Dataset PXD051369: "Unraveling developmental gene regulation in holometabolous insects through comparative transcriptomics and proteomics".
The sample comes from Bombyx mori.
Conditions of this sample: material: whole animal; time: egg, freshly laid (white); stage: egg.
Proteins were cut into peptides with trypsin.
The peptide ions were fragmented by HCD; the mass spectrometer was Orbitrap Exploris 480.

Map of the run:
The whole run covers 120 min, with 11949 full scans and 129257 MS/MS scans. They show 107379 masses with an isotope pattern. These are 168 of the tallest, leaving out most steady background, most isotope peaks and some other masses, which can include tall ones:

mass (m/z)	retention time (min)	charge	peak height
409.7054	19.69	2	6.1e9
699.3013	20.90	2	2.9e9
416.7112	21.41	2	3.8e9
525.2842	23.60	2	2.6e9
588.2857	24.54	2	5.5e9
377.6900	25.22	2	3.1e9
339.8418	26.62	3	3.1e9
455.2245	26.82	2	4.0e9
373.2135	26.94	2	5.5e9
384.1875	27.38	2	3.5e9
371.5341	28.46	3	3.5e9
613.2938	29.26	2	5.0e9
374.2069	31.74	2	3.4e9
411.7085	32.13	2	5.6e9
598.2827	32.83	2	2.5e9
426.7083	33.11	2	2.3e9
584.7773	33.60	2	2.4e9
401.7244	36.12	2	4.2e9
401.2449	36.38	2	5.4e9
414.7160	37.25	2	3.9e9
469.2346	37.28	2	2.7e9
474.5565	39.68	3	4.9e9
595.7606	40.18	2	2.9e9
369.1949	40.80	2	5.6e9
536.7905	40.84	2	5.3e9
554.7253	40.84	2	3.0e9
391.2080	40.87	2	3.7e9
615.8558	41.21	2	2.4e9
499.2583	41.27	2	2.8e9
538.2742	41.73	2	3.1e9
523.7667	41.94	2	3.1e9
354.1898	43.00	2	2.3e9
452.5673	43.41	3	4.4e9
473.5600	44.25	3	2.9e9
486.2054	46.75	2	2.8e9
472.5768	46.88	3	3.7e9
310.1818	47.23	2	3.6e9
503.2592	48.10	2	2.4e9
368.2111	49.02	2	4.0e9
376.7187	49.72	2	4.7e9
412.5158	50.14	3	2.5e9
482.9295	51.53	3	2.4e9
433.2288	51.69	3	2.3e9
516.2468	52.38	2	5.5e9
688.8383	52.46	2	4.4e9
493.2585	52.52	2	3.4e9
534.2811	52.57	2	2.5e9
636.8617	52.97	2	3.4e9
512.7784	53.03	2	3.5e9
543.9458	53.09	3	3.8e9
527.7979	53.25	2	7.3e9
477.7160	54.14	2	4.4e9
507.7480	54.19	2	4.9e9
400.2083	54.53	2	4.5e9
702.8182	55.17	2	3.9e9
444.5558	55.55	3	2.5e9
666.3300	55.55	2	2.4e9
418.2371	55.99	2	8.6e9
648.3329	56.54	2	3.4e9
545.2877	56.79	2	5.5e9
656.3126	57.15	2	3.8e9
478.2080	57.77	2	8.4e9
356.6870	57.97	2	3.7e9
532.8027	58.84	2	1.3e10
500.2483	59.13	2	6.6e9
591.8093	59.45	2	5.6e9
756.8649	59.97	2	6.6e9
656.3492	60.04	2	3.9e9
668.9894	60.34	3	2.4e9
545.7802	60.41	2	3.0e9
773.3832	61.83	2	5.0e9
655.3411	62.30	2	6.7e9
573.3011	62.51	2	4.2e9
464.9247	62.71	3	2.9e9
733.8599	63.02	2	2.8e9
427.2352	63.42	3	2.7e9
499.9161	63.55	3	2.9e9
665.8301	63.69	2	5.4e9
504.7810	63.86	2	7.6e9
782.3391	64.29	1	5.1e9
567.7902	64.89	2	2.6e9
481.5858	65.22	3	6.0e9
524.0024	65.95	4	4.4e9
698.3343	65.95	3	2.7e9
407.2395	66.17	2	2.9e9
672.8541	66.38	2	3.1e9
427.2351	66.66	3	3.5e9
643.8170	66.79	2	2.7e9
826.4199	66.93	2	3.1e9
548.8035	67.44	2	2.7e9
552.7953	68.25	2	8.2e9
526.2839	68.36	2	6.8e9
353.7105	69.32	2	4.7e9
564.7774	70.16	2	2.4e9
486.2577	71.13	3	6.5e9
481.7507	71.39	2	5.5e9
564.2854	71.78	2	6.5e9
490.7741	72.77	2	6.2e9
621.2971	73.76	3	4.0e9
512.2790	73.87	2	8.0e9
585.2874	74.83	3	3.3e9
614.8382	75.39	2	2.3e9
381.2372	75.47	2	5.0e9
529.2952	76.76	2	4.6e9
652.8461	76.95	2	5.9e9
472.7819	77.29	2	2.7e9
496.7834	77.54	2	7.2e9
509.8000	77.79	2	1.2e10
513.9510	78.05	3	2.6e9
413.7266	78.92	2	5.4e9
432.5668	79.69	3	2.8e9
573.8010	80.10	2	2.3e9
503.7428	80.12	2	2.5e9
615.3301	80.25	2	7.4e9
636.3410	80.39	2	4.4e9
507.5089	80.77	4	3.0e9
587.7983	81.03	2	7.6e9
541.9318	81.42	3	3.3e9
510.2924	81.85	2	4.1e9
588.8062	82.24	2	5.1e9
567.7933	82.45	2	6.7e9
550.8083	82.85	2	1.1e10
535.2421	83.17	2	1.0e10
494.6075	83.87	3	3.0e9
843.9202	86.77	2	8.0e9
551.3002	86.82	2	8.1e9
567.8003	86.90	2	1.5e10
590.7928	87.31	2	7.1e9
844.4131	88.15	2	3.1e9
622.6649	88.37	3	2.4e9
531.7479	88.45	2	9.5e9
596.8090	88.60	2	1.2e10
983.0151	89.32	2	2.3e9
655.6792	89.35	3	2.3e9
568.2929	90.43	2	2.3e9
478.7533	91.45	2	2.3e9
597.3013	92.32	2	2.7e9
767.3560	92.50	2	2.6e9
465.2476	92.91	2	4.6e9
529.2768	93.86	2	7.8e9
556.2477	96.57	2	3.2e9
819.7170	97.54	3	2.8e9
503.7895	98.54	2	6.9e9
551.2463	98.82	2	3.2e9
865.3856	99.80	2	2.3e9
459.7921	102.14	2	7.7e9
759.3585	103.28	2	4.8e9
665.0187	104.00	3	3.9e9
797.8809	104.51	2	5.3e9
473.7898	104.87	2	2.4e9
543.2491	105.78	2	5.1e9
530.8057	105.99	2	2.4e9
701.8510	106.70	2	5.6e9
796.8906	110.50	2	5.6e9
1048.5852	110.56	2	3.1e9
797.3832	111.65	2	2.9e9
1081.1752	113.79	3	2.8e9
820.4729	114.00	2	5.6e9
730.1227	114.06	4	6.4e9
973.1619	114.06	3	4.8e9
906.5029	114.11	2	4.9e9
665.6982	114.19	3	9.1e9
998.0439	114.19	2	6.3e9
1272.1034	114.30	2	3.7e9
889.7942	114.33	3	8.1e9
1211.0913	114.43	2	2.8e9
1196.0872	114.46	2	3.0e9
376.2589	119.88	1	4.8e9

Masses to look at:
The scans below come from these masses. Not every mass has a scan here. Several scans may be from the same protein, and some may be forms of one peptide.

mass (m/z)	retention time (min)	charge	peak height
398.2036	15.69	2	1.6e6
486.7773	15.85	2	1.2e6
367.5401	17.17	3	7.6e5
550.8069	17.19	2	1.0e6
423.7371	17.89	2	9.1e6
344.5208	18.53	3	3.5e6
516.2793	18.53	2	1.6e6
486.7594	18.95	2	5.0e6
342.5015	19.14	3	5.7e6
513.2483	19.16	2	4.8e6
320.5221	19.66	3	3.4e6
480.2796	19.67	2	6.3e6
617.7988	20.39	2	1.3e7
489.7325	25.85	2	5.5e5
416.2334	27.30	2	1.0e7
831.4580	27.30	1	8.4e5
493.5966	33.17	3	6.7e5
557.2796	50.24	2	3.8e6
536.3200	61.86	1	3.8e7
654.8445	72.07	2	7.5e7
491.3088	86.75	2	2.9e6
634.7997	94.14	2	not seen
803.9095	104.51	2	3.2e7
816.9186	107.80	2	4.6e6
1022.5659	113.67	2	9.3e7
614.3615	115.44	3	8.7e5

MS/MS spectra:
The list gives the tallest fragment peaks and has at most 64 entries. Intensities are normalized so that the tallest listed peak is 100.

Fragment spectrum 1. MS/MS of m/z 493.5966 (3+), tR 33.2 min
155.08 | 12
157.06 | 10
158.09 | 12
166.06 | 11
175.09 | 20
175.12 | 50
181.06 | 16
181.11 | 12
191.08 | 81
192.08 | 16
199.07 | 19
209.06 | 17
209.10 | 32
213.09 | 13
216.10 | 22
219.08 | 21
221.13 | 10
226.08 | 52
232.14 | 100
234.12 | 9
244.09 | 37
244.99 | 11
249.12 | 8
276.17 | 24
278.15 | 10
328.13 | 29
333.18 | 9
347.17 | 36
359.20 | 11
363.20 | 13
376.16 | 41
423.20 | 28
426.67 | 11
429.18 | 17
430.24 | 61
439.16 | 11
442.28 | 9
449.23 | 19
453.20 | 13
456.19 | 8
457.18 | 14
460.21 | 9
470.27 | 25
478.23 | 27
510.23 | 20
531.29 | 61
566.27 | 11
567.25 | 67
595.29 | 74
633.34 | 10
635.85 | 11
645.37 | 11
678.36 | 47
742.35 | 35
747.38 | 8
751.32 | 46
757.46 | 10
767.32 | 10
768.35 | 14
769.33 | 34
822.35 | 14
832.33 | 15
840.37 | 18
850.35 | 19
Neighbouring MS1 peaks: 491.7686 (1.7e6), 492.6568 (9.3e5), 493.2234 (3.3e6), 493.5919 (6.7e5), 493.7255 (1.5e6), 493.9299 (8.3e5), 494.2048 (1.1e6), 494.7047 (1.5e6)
Top hit: unidentified

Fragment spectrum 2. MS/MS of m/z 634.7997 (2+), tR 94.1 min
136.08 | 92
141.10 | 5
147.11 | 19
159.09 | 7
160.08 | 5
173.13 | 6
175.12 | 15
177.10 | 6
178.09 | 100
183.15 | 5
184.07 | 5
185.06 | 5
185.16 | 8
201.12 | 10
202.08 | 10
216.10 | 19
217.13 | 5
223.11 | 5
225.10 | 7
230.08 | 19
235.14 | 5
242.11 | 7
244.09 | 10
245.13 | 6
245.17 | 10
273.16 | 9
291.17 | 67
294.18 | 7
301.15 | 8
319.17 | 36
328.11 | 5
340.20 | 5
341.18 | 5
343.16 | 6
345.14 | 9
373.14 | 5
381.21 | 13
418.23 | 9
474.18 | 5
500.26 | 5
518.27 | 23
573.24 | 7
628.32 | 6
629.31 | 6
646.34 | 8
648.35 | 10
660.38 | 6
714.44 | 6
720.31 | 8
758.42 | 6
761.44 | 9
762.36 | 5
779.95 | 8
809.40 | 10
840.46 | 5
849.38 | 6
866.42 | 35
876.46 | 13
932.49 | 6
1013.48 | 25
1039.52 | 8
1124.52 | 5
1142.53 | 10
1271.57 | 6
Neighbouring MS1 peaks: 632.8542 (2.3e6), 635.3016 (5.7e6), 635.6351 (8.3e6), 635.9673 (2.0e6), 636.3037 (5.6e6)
Top hit: NDYDLC[Carbamidomethyl]SLLR (99%)
Interpreted peaks: 175.12 -> y1, 648.35 -> y5, 761.44 -> y6, 876.46 -> y7, 1039.52 -> y8, 230.08 -> b2, 202.08 -> a2, 136.08 -> imm(Y)

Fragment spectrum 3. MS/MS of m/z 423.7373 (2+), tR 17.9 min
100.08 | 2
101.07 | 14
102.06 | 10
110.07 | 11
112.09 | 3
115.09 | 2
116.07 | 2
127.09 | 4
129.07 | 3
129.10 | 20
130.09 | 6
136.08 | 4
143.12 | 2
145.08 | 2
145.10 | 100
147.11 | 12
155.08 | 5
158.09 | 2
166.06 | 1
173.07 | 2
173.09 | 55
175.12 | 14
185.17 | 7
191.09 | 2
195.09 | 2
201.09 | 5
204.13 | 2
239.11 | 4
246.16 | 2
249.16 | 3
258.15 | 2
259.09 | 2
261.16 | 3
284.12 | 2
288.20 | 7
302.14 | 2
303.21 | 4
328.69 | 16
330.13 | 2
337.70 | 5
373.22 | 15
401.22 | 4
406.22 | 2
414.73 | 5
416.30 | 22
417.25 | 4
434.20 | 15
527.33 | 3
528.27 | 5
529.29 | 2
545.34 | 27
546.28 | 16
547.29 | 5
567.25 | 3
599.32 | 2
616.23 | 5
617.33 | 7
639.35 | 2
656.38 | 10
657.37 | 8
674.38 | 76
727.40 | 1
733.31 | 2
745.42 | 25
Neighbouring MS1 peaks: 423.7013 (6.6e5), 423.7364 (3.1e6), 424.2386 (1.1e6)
Top hit: TAEELRK (99%)
Interpreted peaks: 147.11 -> y1, 303.21 -> y2, 416.30 -> y3, 545.34 -> y4, 674.38 -> y5, 337.70 -> y5(2+), 745.42 -> y6, 373.22 -> y6(2+), 173.09 -> b2, 302.14 -> b3, 129.10 -> y1-18, 130.09 -> y1-17, 527.33 -> y4-18, 656.38 -> y5-18, 328.69 -> y5-18(2+), 155.08 -> b2-18, 284.12 -> b3-18, 145.10 -> a2, 414.73 -> p-18(2+), 201.09 -> internal AE, 259.09 -> internal EE, 330.13 -> internal AEE, 528.27 -> internal EELR, 102.06 -> imm(E), 112.09 -> imm(R-17)

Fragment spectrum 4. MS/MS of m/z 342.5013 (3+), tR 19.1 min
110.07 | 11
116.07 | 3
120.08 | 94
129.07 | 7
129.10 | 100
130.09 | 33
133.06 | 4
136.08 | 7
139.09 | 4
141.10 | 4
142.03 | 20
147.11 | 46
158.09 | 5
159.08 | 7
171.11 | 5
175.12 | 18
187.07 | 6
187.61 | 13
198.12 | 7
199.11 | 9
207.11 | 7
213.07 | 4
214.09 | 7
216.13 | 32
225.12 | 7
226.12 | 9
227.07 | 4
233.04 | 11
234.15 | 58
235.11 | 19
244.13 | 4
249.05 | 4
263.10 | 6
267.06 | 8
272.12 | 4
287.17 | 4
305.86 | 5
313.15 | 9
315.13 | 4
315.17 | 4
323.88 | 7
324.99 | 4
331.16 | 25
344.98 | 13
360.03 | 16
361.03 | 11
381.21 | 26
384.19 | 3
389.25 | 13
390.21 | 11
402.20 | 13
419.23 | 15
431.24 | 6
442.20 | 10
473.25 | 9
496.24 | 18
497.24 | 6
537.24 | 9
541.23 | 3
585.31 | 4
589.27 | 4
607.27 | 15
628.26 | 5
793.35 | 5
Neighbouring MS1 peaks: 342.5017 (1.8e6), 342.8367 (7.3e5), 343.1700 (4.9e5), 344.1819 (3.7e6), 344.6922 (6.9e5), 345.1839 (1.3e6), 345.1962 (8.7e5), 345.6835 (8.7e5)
Top hit: SKDAQDFSK (99%)
Interpreted peaks: 147.11 -> y1, 234.15 -> y2, 381.21 -> y3, 496.24 -> y4, 216.13 -> b2, 331.16 -> b3, 402.20 -> b4, 129.10 -> y1-18, 130.09 -> y1-17, 607.27 -> y5-17, 198.12 -> b2-18, 199.11 -> b2-17, 313.15 -> b3-18, 384.19 -> b4-18, 628.26 -> b6-17, 159.08 -> internal DA-28, 187.07 -> internal DA, 207.11 -> internal FS-28, 235.11 -> internal FS, 244.13 -> internal KD, 263.10 -> internal DF, 315.13 -> internal DAQ, 120.08 -> imm(F)

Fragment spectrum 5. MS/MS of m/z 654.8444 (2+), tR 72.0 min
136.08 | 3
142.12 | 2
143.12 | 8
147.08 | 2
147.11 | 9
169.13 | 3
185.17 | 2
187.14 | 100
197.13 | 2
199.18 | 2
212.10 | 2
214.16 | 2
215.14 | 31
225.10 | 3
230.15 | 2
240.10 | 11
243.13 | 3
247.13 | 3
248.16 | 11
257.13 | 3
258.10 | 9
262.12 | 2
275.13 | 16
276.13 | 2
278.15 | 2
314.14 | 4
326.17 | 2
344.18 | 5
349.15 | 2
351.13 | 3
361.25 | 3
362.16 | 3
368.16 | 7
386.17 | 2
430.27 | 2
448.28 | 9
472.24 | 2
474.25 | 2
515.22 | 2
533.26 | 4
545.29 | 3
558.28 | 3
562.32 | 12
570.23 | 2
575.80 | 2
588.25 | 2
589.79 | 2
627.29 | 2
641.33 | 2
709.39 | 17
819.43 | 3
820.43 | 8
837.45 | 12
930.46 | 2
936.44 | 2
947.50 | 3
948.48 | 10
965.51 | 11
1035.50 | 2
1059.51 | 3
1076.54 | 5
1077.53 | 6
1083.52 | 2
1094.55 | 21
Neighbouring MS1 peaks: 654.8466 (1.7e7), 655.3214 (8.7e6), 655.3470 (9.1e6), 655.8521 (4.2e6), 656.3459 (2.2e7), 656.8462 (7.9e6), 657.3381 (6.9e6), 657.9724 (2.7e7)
Top hit: TLEQQFNSLTK (99%)
Interpreted peaks: 147.11 -> y1, 248.16 -> y2, 448.28 -> y4, 562.32 -> y5, 709.39 -> y6, 837.45 -> y7, 965.51 -> y8, 1094.55 -> y9, 215.14 -> b2, 344.18 -> b3, 472.24 -> b4, 230.15 -> y2-18, 430.27 -> y4-18, 545.29 -> y5-17, 819.43 -> y7-18, 820.43 -> y7-17, 947.50 -> y8-18, 948.48 -> y8-17, 474.25 -> y8-18(2+), 1076.54 -> y9-18, 1077.53 -> y9-17, 197.13 -> b2-18, 326.17 -> b3-18, 187.14 -> a2, 243.13 -> internal LE, 257.13 -> internal QQ, 262.12 -> internal FN, 276.13 -> internal QF, 349.15 -> internal FNS, 368.16 -> internal EQQ-18, 386.17 -> internal EQQ

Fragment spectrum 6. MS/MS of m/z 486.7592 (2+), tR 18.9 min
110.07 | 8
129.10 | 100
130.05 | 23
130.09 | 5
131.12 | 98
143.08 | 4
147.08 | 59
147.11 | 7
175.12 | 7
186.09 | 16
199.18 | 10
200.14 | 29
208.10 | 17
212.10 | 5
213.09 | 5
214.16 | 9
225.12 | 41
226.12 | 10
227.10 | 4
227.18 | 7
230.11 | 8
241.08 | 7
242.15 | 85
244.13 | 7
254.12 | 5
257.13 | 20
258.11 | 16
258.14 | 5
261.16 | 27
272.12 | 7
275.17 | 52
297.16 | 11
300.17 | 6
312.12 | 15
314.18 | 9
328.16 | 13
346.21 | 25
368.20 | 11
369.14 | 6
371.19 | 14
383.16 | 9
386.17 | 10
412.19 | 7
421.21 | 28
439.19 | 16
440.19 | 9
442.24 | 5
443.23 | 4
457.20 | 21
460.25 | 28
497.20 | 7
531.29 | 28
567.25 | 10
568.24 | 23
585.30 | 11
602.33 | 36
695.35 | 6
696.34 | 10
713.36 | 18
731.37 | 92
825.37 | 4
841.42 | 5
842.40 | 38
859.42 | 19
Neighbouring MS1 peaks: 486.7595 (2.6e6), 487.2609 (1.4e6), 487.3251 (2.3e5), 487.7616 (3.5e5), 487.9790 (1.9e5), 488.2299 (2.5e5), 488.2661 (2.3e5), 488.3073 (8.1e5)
Top hit: IQEAANAKQ (99%)
Interpreted peaks: 147.08 -> y1, 275.17 -> y2, 346.21 -> y3, 460.25 -> y4, 531.29 -> y5, 602.33 -> y6, 731.37 -> y7, 859.42 -> y8, 242.15 -> b2, 371.19 -> b3, 130.05 -> y1-17, 258.14 -> y2-17, 443.23 -> y4-17, 585.30 -> y6-17, 713.36 -> y7-18, 841.42 -> y8-18, 842.40 -> y8-17, 421.21 -> y8-18(2+), 225.12 -> b2-17, 214.16 -> a2, 143.08 -> internal AA, 186.09 -> internal AN, 200.14 -> internal AK, 230.11 -> internal QE-28, 254.12 -> internal EAA-18, 257.13 -> internal AAN, 258.11 -> internal QE, 272.12 -> internal EAA, 314.18 -> internal NAK, 328.16 -> internal AANA, 386.17 -> internal EAAN

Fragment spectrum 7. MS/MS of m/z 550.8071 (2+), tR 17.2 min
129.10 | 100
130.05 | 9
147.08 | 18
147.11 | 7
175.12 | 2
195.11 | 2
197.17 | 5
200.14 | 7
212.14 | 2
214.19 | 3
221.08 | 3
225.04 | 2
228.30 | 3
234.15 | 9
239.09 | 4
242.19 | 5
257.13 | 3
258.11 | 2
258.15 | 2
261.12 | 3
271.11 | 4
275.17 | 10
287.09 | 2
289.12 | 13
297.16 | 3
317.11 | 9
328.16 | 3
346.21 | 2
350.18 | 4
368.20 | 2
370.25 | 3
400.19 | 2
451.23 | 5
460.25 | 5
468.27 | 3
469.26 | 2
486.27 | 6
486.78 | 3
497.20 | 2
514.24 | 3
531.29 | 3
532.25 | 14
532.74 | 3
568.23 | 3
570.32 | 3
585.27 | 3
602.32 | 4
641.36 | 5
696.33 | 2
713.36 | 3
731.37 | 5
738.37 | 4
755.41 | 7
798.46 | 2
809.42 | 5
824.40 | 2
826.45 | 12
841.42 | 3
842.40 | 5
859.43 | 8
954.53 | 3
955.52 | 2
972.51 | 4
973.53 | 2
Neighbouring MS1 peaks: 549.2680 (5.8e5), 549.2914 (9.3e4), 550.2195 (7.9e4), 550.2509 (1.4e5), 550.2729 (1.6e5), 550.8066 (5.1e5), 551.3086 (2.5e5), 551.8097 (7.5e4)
Against scan 6, this peptide measures about 128.10 Da heavier. Shared peaks include scan 6's y1, y2, y3, y4, y5, y6, y7 and y8. Moved by the same mass: scan 6's b2 to 370.25 (b3 here).
Top hit: KIQEAANAKQ (99%)
Interpreted peaks: 147.08 -> y1, 275.17 -> y2, 346.21 -> y3, 460.25 -> y4, 531.29 -> y5, 602.32 -> y6, 731.37 -> y7, 859.43 -> y8, 972.51 -> y9, 242.19 -> b2, 370.25 -> b3, 570.32 -> b5, 641.36 -> b6, 755.41 -> b7, 826.45 -> b8, 954.53 -> b9, 130.05 -> y1-17, 258.15 -> y2-17, 713.36 -> y7-18, 841.42 -> y8-18, 842.40 -> y8-17, 738.37 -> b7-17, 809.42 -> b8-17, 469.26 -> b9-17(2+), 214.19 -> a2, 257.13 -> internal AAN, 328.16 -> internal AANA, 400.19 -> internal QEAA

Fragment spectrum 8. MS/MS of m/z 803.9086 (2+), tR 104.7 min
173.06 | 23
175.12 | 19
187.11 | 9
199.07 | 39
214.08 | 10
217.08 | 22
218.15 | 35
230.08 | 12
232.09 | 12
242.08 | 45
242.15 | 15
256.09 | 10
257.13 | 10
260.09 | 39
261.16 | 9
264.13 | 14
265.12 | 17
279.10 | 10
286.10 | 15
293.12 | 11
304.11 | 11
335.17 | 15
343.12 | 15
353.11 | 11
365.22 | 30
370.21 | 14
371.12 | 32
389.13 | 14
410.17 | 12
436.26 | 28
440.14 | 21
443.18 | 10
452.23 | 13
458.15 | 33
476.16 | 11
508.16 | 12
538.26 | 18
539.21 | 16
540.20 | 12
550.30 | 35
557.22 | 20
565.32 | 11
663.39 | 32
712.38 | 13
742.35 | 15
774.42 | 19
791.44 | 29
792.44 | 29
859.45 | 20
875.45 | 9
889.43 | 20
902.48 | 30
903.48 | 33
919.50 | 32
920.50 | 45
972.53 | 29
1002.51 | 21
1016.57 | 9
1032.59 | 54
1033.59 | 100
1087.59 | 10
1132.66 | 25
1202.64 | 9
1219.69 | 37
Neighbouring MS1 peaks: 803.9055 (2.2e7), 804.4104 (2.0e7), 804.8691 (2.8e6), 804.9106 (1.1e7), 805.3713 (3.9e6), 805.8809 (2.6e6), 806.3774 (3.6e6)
Top hit: DGSESVLQQLNAFAK (99%)
Interpreted peaks: 218.15 -> y2, 365.22 -> y3, 436.26 -> y4, 550.30 -> y5, 663.39 -> y6, 791.44 -> y7, 919.50 -> y8, 1032.59 -> y9, 173.06 -> b2, 260.09 -> b3, 389.13 -> b4, 476.16 -> b5, 774.42 -> y7-17, 902.48 -> y8-17, 242.08 -> b3-18, 371.12 -> b4-18, 458.15 -> b5-18, 557.22 -> b6-18, 232.09 -> a3, 286.10 -> internal SES-18, 304.11 -> internal SES, 370.21 -> internal LQQ, 792.44 -> y7 isotope, 903.48 -> y8-17 isotope

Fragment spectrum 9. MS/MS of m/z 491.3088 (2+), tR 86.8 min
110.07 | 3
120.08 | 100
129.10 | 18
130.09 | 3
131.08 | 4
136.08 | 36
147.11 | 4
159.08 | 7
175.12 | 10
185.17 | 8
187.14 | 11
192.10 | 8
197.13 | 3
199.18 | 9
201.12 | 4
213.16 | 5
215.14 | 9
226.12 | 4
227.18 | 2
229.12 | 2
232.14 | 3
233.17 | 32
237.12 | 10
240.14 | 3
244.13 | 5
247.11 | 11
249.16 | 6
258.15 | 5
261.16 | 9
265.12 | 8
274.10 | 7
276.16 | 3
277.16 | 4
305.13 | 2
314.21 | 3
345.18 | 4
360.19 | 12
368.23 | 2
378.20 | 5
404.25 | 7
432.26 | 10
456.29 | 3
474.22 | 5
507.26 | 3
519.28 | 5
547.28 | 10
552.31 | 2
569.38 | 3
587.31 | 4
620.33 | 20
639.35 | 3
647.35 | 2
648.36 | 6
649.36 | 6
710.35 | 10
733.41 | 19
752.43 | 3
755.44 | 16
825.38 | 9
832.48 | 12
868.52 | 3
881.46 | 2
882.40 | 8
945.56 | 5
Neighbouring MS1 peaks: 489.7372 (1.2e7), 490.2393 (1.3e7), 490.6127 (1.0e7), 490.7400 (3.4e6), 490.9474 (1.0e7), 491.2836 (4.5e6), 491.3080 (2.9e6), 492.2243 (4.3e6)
Top hit: LLGELAPLR (90%)
Interpreted peaks: 175.12 -> y1, 456.29 -> y4, 569.38 -> y5, 755.44 -> y7, 868.52 -> y8, 227.18 -> b2, 368.23 -> y3-17, 199.18 -> a2
Apparently also in the isolation window: FLYTLVITDKEK, 3+, precursor 490.61. Ions: 147.11 -> y1, 261.16 -> b2, 276.16 -> y2, 404.25 -> y3, 519.28 -> y4, 620.33 -> y5, 733.41 -> y6, 832.48 -> y7, 945.56 -> y8

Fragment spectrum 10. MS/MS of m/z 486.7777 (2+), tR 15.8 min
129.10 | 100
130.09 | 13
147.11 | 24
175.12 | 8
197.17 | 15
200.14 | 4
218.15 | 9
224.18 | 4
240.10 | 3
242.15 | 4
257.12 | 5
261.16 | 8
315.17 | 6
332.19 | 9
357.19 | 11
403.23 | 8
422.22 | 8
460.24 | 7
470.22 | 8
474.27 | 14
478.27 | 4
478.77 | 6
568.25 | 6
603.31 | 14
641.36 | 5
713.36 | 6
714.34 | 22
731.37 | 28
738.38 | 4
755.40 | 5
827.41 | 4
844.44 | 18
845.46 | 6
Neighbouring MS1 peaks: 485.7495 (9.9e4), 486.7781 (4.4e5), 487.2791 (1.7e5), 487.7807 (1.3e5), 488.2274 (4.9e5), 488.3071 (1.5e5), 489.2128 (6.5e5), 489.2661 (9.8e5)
Compared with scan 7, the neutral mass is about 128.06 Da lighter. Shared peaks include scan 7's b6 and b7. Moved by the same mass: scan 7's y2 to 147.11 (y1 here), y3 to 218.15 (y2 here), y4 to 332.19 (y3 here), y5 to 403.23 (y4 here), y6 to 474.27 (y5 here).
Top hit: KIQEAANAK (99%)
Interpreted peaks: 147.11 -> y1, 218.15 -> y2, 332.19 -> y3, 403.23 -> y4, 474.27 -> y5, 603.31 -> y6, 731.37 -> y7, 844.44 -> y8, 641.36 -> b6, 755.40 -> b7, 129.10 -> y1-18, 130.09 -> y1-17, 200.14 -> y2-18, 315.17 -> y3-17, 713.36 -> y7-18, 714.34 -> y7-17, 357.19 -> y7-18(2+), 827.41 -> y8-17, 224.18 -> b2-18, 738.38 -> b7-17, 478.27 -> p-17(2+), 242.15 -> internal IQ, 257.12 -> internal AAN

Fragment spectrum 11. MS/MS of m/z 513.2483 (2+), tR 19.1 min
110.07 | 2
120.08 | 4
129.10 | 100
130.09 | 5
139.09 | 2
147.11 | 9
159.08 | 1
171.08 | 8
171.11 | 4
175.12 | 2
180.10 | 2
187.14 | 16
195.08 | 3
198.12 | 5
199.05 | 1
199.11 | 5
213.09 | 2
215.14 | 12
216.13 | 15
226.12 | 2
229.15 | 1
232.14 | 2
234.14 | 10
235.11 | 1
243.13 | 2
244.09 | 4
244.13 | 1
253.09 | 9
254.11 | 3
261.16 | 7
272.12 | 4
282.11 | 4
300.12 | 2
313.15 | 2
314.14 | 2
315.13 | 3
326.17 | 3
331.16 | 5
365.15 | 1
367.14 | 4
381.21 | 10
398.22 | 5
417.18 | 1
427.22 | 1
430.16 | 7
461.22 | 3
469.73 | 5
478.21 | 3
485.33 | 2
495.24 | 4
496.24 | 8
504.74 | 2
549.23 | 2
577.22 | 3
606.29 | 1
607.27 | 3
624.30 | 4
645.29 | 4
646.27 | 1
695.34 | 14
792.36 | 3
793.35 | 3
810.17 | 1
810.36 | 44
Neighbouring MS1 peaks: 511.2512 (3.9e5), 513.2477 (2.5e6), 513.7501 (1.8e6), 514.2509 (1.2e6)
The same neutral mass as scan 4, at another charge and at about the same time. Recurring here: that scan's b2, b3, y1, y2, y3 and y4.
Top hit: SKDAQDFSK (99%)
Interpreted peaks: 147.11 -> y1, 234.14 -> y2, 381.21 -> y3, 496.24 -> y4, 624.30 -> y5, 695.34 -> y6, 810.36 -> y7, 469.73 -> y8(2+), 216.13 -> b2, 331.16 -> b3, 645.29 -> b6, 792.36 -> b7, 129.10 -> y1-18, 130.09 -> y1-17, 606.29 -> y5-18, 607.27 -> y5-17, 461.22 -> y8-17(2+), 198.12 -> b2-18, 199.11 -> b2-17, 313.15 -> b3-18, 314.14 -> b3-17, 504.74 -> p-17(2+), 235.11 -> internal FS, 244.09 -> internal QD, 244.13 -> internal KD, 315.13 -> internal DAQ, 430.16 -> internal DAQD, 120.08 -> imm(F)

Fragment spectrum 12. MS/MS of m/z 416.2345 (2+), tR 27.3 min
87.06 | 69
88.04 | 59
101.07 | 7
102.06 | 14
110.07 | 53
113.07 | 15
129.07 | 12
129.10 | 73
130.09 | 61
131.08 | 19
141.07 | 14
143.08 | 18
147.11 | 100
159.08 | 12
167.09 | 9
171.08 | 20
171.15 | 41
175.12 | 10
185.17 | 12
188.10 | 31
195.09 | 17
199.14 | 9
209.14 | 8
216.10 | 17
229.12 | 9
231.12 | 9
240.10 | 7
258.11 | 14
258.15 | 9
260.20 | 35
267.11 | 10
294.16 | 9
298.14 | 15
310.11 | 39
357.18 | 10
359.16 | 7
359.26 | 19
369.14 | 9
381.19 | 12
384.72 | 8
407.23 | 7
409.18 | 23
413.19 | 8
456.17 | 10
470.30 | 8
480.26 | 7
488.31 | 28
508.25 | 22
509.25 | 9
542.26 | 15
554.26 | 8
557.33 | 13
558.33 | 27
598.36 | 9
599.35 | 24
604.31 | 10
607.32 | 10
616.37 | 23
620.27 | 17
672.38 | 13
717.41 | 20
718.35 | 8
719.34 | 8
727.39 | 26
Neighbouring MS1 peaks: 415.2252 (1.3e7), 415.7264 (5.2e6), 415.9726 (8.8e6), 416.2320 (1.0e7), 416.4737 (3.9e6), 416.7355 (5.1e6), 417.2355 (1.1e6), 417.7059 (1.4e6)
Top hit: NTQEVIK (98%)
Interpreted peaks: 147.11 -> y1, 260.20 -> y2, 359.26 -> y3, 488.31 -> y4, 616.37 -> y5, 717.41 -> y6, 216.10 -> b2, 129.10 -> y1-18, 130.09 -> y1-17, 470.30 -> y4-18, 598.36 -> y5-18, 599.35 -> y5-17, 456.17 -> b4-17, 554.26 -> b5-18, 87.06 -> a1, 188.10 -> a2, 407.23 -> p-18(2+), 357.18 -> internal QEV, 359.16 -> internal TQE, 101.07 -> imm(Q), 102.06 -> imm(E)

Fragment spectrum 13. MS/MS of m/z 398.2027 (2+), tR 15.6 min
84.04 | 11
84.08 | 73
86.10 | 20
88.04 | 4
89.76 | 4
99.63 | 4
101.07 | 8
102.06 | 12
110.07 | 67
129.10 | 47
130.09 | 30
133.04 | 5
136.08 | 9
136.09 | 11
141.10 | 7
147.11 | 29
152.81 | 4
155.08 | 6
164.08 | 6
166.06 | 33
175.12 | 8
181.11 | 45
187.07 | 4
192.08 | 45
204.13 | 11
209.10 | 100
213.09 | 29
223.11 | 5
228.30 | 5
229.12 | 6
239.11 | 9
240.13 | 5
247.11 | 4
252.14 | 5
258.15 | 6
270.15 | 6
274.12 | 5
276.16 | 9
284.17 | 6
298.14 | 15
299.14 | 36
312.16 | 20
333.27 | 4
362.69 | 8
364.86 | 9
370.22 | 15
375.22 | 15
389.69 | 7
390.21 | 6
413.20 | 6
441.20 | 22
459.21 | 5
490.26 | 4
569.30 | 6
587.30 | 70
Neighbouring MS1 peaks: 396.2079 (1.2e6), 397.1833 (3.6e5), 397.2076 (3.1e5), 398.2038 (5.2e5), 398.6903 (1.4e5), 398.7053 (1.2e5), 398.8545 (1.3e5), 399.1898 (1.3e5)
Top hit: AHPDVEK (99%)
Interpreted peaks: 147.11 -> y1, 276.16 -> y2, 375.22 -> y3, 587.30 -> y5, 362.69 -> y6(2+), 209.10 -> b2, 129.10 -> y1-18, 130.09 -> y1-17, 258.15 -> y2-18, 569.30 -> y5-18, 181.11 -> a2, 389.69 -> p-17(2+), 213.09 -> internal PD, 229.12 -> internal VE, 312.16 -> internal PDV, 441.20 -> internal PDVE, 84.04 -> imm(E-18), 84.08 -> imm(K-17), 88.04 -> imm(D), 102.06 -> imm(E), 110.07 -> imm(H)

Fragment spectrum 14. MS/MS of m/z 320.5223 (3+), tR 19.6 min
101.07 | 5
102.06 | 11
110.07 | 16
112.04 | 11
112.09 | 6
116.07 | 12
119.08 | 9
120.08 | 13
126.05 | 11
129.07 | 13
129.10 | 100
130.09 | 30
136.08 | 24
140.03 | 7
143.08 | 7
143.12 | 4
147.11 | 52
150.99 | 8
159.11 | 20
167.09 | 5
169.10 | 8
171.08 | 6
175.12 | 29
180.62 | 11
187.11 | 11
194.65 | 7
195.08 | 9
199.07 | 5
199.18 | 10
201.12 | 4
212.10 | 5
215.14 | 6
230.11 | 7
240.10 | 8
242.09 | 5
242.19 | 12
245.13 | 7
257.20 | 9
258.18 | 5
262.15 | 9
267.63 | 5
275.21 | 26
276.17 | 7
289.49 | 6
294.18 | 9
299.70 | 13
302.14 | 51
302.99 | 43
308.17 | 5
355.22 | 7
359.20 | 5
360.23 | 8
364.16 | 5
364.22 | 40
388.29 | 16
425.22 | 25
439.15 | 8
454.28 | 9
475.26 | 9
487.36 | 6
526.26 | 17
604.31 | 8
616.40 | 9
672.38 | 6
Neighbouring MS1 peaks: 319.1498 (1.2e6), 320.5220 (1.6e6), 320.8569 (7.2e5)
Against scan 12, the neutral mass is about 128.09 Da heavier. Shared peaks include scan 12's y1. Shifted by that mass: scan 12's y2 to 388.29 (y3 here), y3 to 487.36 (y4 here), y4 to 616.40 (y5 here).
Top hit: NTQEVIKK (99%)
Interpreted peaks: 147.11 -> y1, 275.21 -> y2, 388.29 -> y3, 194.65 -> y3(2+), 487.36 -> y4, 616.40 -> y5, 129.10 -> y1-18, 130.09 -> y1-17, 257.20 -> y2-18, 258.18 -> y2-17, 299.70 -> y5-18(2+), 364.22 -> y6-17(2+), 199.07 -> b2-17, 101.07 -> imm(Q), 102.06 -> imm(E)

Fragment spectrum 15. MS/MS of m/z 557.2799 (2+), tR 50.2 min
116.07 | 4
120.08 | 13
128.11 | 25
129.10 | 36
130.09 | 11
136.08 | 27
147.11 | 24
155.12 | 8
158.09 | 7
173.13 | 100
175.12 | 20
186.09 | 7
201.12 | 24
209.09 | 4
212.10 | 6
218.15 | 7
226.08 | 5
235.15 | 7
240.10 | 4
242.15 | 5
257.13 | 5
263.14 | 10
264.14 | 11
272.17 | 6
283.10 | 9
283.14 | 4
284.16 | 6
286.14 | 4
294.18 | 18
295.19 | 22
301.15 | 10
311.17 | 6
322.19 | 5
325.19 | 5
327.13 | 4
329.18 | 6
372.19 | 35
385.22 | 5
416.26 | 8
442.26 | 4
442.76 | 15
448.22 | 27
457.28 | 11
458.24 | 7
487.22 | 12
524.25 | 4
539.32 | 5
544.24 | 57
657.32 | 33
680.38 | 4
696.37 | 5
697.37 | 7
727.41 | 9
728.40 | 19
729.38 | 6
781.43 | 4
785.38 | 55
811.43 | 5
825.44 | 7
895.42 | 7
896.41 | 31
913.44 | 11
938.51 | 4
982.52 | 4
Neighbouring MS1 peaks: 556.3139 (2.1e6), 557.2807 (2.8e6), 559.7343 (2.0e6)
Top hit: SLQGALGDAN[Ammonia-loss]GK (70%)
Interpreted peaks: 147.11 -> y1, 301.15 -> y3, 372.19 -> y4, 487.22 -> y5, 544.24 -> y6, 657.32 -> y7, 785.38 -> y9, 913.44 -> y10, 201.12 -> b2, 329.18 -> b3, 129.10 -> y1-18, 130.09 -> y1-17, 283.14 -> y3-18, 895.42 -> y10-18, 896.41 -> y10-17, 448.22 -> y10-18(2+), 311.17 -> b3-18, 173.13 -> a2, 158.09 -> internal QG-28, 186.09 -> internal QG, 226.08 -> internal AN[Ammonia-loss]G, 242.15 -> internal LQ, 257.13 -> internal QGA

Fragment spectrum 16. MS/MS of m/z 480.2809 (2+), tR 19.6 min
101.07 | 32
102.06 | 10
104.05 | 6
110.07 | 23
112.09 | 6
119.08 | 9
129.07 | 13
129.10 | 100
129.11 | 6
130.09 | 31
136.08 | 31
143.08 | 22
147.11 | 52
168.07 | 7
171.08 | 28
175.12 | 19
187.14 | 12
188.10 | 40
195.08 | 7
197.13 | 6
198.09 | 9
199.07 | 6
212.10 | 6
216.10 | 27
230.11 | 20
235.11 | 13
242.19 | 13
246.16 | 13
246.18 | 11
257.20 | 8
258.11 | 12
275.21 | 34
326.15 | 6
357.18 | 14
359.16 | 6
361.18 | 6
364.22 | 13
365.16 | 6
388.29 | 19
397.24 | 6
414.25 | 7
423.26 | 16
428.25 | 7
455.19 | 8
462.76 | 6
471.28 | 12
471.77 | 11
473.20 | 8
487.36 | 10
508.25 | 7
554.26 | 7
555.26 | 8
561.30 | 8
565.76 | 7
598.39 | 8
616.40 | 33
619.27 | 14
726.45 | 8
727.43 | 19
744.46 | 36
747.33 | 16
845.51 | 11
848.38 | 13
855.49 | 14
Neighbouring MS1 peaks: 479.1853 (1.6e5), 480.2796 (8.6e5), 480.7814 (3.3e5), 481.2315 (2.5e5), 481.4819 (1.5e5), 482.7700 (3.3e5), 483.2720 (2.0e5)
The same neutral mass as scan 14, at another charge and at about the same time. Recurring here: that scan's y1, y2, y3, y4 and y5.
Top hit: NTQEVIKK (99%)
Interpreted peaks: 147.11 -> y1, 275.21 -> y2, 388.29 -> y3, 487.36 -> y4, 616.40 -> y5, 744.46 -> y6, 845.51 -> y7, 423.26 -> y7(2+), 216.10 -> b2, 473.20 -> b4, 129.10 -> y1-18, 130.09 -> y1-17, 257.20 -> y2-18, 598.39 -> y5-18, 726.45 -> y6-18, 727.43 -> y6-17, 364.22 -> y6-17(2+), 414.25 -> y7-18(2+), 198.09 -> b2-18, 199.07 -> b2-17, 326.15 -> b3-18, 455.19 -> b4-18, 554.26 -> b5-18, 188.10 -> a2, 471.28 -> p-18(2+), 471.77 -> p-17(2+), 212.10 -> internal TQ-18, 230.11 -> internal TQ, 242.19 -> internal IK, 258.11 -> internal QE, 357.18 -> internal QEV, 359.16 -> internal TQE, 101.07 -> imm(Q), 102.06 -> imm(E)

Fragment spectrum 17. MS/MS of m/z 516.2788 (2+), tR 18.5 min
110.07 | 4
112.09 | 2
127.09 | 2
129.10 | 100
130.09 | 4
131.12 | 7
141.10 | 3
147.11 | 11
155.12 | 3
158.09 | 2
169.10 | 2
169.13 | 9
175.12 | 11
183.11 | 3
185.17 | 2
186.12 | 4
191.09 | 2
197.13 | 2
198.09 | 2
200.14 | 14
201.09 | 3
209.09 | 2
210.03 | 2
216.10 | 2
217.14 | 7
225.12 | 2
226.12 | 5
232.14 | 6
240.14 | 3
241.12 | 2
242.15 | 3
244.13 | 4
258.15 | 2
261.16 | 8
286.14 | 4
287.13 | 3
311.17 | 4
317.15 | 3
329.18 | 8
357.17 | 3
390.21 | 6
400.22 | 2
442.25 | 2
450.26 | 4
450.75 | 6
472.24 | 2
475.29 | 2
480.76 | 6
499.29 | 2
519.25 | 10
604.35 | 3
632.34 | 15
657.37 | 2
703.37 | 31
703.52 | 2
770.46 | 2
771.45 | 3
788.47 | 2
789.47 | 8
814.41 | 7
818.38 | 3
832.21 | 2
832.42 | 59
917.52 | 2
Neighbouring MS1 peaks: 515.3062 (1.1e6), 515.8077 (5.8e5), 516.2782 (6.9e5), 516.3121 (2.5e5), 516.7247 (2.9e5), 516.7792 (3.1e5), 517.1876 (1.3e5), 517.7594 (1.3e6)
Top hit: AKEALEQSR (99%)
Interpreted peaks: 175.12 -> y1, 390.21 -> y3, 519.25 -> y4, 632.34 -> y5, 703.37 -> y6, 832.42 -> y7, 480.76 -> y8(2+), 200.14 -> b2, 329.18 -> b3, 400.22 -> b4, 158.09 -> y1-17, 814.41 -> y7-18, 183.11 -> b2-17, 311.17 -> b3-18, 198.09 -> internal QS-18, 201.09 -> internal EA, 216.10 -> internal QS, 240.14 -> internal KE-18, 258.15 -> internal KE, 112.09 -> imm(R-17)

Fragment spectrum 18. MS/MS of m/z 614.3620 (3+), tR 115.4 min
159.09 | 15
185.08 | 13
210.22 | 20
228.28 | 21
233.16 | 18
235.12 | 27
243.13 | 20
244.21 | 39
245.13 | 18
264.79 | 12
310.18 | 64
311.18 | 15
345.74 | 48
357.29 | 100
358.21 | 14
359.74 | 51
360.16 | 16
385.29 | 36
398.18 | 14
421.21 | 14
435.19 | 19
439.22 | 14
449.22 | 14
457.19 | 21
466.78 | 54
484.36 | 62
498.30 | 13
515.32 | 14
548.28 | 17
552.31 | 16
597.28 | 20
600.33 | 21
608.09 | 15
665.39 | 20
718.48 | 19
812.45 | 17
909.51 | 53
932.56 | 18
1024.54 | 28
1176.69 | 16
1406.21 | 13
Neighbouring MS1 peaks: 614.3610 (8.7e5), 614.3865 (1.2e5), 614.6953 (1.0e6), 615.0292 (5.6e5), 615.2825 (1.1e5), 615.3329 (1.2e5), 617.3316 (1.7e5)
Top hit: no confident match

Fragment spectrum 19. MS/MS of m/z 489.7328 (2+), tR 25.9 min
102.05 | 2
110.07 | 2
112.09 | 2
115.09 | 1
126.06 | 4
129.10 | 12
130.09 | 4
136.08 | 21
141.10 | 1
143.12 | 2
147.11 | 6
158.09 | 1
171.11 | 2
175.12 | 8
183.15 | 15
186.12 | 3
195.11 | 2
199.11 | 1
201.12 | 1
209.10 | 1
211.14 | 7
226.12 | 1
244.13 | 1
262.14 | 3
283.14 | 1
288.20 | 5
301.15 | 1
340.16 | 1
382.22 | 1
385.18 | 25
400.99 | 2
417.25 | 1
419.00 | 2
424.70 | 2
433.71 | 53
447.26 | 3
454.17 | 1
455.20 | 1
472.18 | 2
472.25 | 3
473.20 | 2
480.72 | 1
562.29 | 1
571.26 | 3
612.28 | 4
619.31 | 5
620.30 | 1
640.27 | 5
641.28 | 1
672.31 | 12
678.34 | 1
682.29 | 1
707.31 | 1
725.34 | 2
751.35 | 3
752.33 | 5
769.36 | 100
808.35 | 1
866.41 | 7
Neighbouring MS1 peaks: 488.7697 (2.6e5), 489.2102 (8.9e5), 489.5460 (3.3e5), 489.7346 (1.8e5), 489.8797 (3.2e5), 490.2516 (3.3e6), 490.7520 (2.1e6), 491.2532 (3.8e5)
Top hit: VATEDAMNK (90%)
Interpreted peaks: 147.11 -> y1, 707.31 -> y6, 808.35 -> y7, 171.11 -> b2, 129.10 -> y1-18, 130.09 -> y1-17, 244.13 -> y2-17, 143.12 -> a2, 480.72 -> p-18(2+), 102.05 -> imm(E)

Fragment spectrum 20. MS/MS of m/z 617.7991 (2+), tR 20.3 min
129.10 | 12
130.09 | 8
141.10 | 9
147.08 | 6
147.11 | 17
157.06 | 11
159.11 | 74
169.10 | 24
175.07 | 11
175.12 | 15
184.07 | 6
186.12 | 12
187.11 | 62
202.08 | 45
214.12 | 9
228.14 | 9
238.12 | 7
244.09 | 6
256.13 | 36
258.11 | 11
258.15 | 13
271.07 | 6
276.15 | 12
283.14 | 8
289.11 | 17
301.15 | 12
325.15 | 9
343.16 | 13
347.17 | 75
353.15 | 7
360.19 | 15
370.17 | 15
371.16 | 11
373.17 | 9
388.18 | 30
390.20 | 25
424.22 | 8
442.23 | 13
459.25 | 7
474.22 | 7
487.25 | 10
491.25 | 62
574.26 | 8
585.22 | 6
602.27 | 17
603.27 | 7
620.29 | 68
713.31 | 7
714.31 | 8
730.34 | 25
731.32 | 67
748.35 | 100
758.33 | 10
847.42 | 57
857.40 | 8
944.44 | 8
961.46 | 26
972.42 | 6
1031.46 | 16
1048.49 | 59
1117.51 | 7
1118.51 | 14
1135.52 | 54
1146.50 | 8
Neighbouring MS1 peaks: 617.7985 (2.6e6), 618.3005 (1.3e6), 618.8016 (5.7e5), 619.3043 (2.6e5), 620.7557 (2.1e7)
Top hit: VSSNVQETNEK (99%)
Interpreted peaks: 147.11 -> y1, 276.15 -> y2, 390.20 -> y3, 491.25 -> y4, 620.29 -> y5, 748.35 -> y6, 847.42 -> y7, 424.22 -> y7(2+), 961.46 -> y8, 1048.49 -> y9, 1135.52 -> y10, 187.11 -> b2, 388.18 -> b4, 487.25 -> b5, 129.10 -> y1-18, 130.09 -> y1-17, 258.15 -> y2-18, 373.17 -> y3-17, 474.22 -> y4-17, 602.27 -> y5-18, 603.27 -> y5-17, 730.34 -> y6-18, 731.32 -> y6-17, 944.44 -> y8-17, 1031.46 -> y9-17, 1117.51 -> y10-18, 1118.51 -> y10-17, 169.10 -> b2-18, 256.13 -> b3-18, 370.17 -> b4-18, 371.16 -> b4-17, 159.11 -> a2, 360.19 -> a4, 459.25 -> a5, 147.08 -> internal SS-28, 157.06 -> internal SS-18, 175.07 -> internal SS, 184.07 -> internal SN-18, 186.12 -> internal NV-28, 202.08 -> internal SN, 214.12 -> internal NV, 228.14 -> internal VQ, 244.09 -> internal NE, 258.11 -> internal QE, 283.14 -> internal SNV-18, 289.11 -> internal SSN, 301.15 -> internal SNV

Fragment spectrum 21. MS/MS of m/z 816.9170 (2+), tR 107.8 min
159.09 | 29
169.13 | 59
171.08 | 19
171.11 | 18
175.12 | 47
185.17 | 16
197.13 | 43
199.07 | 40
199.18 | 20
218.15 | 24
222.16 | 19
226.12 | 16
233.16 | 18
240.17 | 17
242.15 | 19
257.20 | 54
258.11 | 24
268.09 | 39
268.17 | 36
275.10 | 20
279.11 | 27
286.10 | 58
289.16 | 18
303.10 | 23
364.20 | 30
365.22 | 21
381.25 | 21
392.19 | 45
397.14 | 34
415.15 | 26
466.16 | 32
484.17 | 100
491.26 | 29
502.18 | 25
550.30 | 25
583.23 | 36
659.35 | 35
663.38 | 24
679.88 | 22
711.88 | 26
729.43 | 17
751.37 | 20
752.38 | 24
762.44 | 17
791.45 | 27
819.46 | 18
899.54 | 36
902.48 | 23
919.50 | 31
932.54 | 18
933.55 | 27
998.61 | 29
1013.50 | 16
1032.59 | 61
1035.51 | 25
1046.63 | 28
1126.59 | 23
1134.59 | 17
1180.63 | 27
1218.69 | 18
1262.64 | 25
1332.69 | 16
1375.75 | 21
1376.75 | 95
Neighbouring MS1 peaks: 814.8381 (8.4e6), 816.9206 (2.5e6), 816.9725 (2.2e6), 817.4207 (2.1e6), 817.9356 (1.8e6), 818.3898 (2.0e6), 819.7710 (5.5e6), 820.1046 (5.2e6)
Relative to scan 8, the neutral mass is about 26.02 Da heavier. Recurring here: that scan's y2, y3, y5, y6, y7, y8 and y9. Moved by the same mass: that scan's b2 to 199.07, b3 to 286.10, b4 to 415.15, b5 to 502.18.
Top hit: [Delta:H(2)C(2)]-DGSESVLQQLNAFAK (90%)
Interpreted peaks: 218.15 -> y2, 365.22 -> y3, 550.30 -> y5, 663.38 -> y6, 791.45 -> y7, 919.50 -> y8, 1032.59 -> y9, 1218.69 -> y11, 199.07 -> b2, 286.10 -> b3, 415.15 -> b4, 502.18 -> b5, 902.48 -> y8-17, 268.09 -> b3-18, 397.14 -> b4-18, 484.17 -> b5-18, 583.23 -> b6-18, 171.08 -> a2, 258.11 -> a3

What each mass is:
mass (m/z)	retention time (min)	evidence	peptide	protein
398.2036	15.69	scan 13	AHPDVEK	Apolipophorin-III (A0A8R2R2W4)
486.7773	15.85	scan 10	KIQEAANAK	Apolipophorin-III (A0A8R2R2W4)
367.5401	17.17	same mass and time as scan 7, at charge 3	KIQEAANAKQ	Apolipophorin-III (A0A8R2R2W4)
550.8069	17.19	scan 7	KIQEAANAKQ	Apolipophorin-III (A0A8R2R2W4)
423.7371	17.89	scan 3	TAEELRK	Apolipophorin-III (A0A8R2R2W4)
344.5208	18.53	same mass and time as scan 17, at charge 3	AKEALEQSR	Apolipophorin-III (A0A8R2R2W4)
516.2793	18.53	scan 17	AKEALEQSR	Apolipophorin-III (A0A8R2R2W4)
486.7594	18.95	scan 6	IQEAANAKQ	Apolipophorin-III (A0A8R2R2W4)
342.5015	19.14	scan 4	SKDAQDFSK	Apolipophorin-III (A0A8R2R2W4)
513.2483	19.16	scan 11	SKDAQDFSK	Apolipophorin-III (A0A8R2R2W4)
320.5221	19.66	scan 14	NTQEVIKK	Apolipophorin-III (A0A8R2R2W4)
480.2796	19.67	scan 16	NTQEVIKK	Apolipophorin-III (A0A8R2R2W4)
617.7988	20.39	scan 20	VSSNVQETNEK	Apolipophorin-III (A0A8R2R2W4)
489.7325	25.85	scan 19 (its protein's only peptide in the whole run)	VATEDAMNK	Diphthine--ammonia ligase (A0A8R2C6W3) (rests on one peptide)
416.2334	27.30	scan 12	NTQEVIK	Apolipophorin-III (A0A8R2R2W4)
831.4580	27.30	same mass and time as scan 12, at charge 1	NTQEVIK	Apolipophorin-III (A0A8R2R2W4)
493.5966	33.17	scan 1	unassigned	-
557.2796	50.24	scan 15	SLQGALGDAN[Ammonia-loss]GK (uncertain)	Apolipophorin-III (A0A8R2R2W4), if the peptide is right
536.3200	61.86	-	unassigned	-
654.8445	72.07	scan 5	TLEQQFNSLTK	Apolipophorin-III (A0A8R2R2W4)
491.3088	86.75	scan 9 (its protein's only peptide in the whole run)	LLGELAPLR	PPM-type phosphatase domain-containing protein (A0A8R2AJE2) (rests on one peptide)
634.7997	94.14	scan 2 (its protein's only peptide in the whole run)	NDYDLC[Carbamidomethyl]SLLR	DHHA2 domain-containing protein (A0A8R2C7L1) (rests on one peptide)
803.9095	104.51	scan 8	DGSESVLQQLNAFAK	Apolipophorin-III (A0A8R2R2W4)
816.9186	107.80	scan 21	[Delta:H(2)C(2)]-DGSESVLQQLNAFAK	Apolipophorin-III (A0A8R2R2W4)
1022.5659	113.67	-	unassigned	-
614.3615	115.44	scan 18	unassigned	-

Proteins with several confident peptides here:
- Scans 3, 4, 5, 6, 7, 8, 10, 11, 12, 13, 14, 16, 17, 20 and 21: 12 peptides of Apolipophorin-III (692632, A0A8R2R2W4). These scans cover residues 128-147, 151-165, 178-186, 192-205, 232-242 and 257-273 of its 273 residues. Scan 15 may belong here too.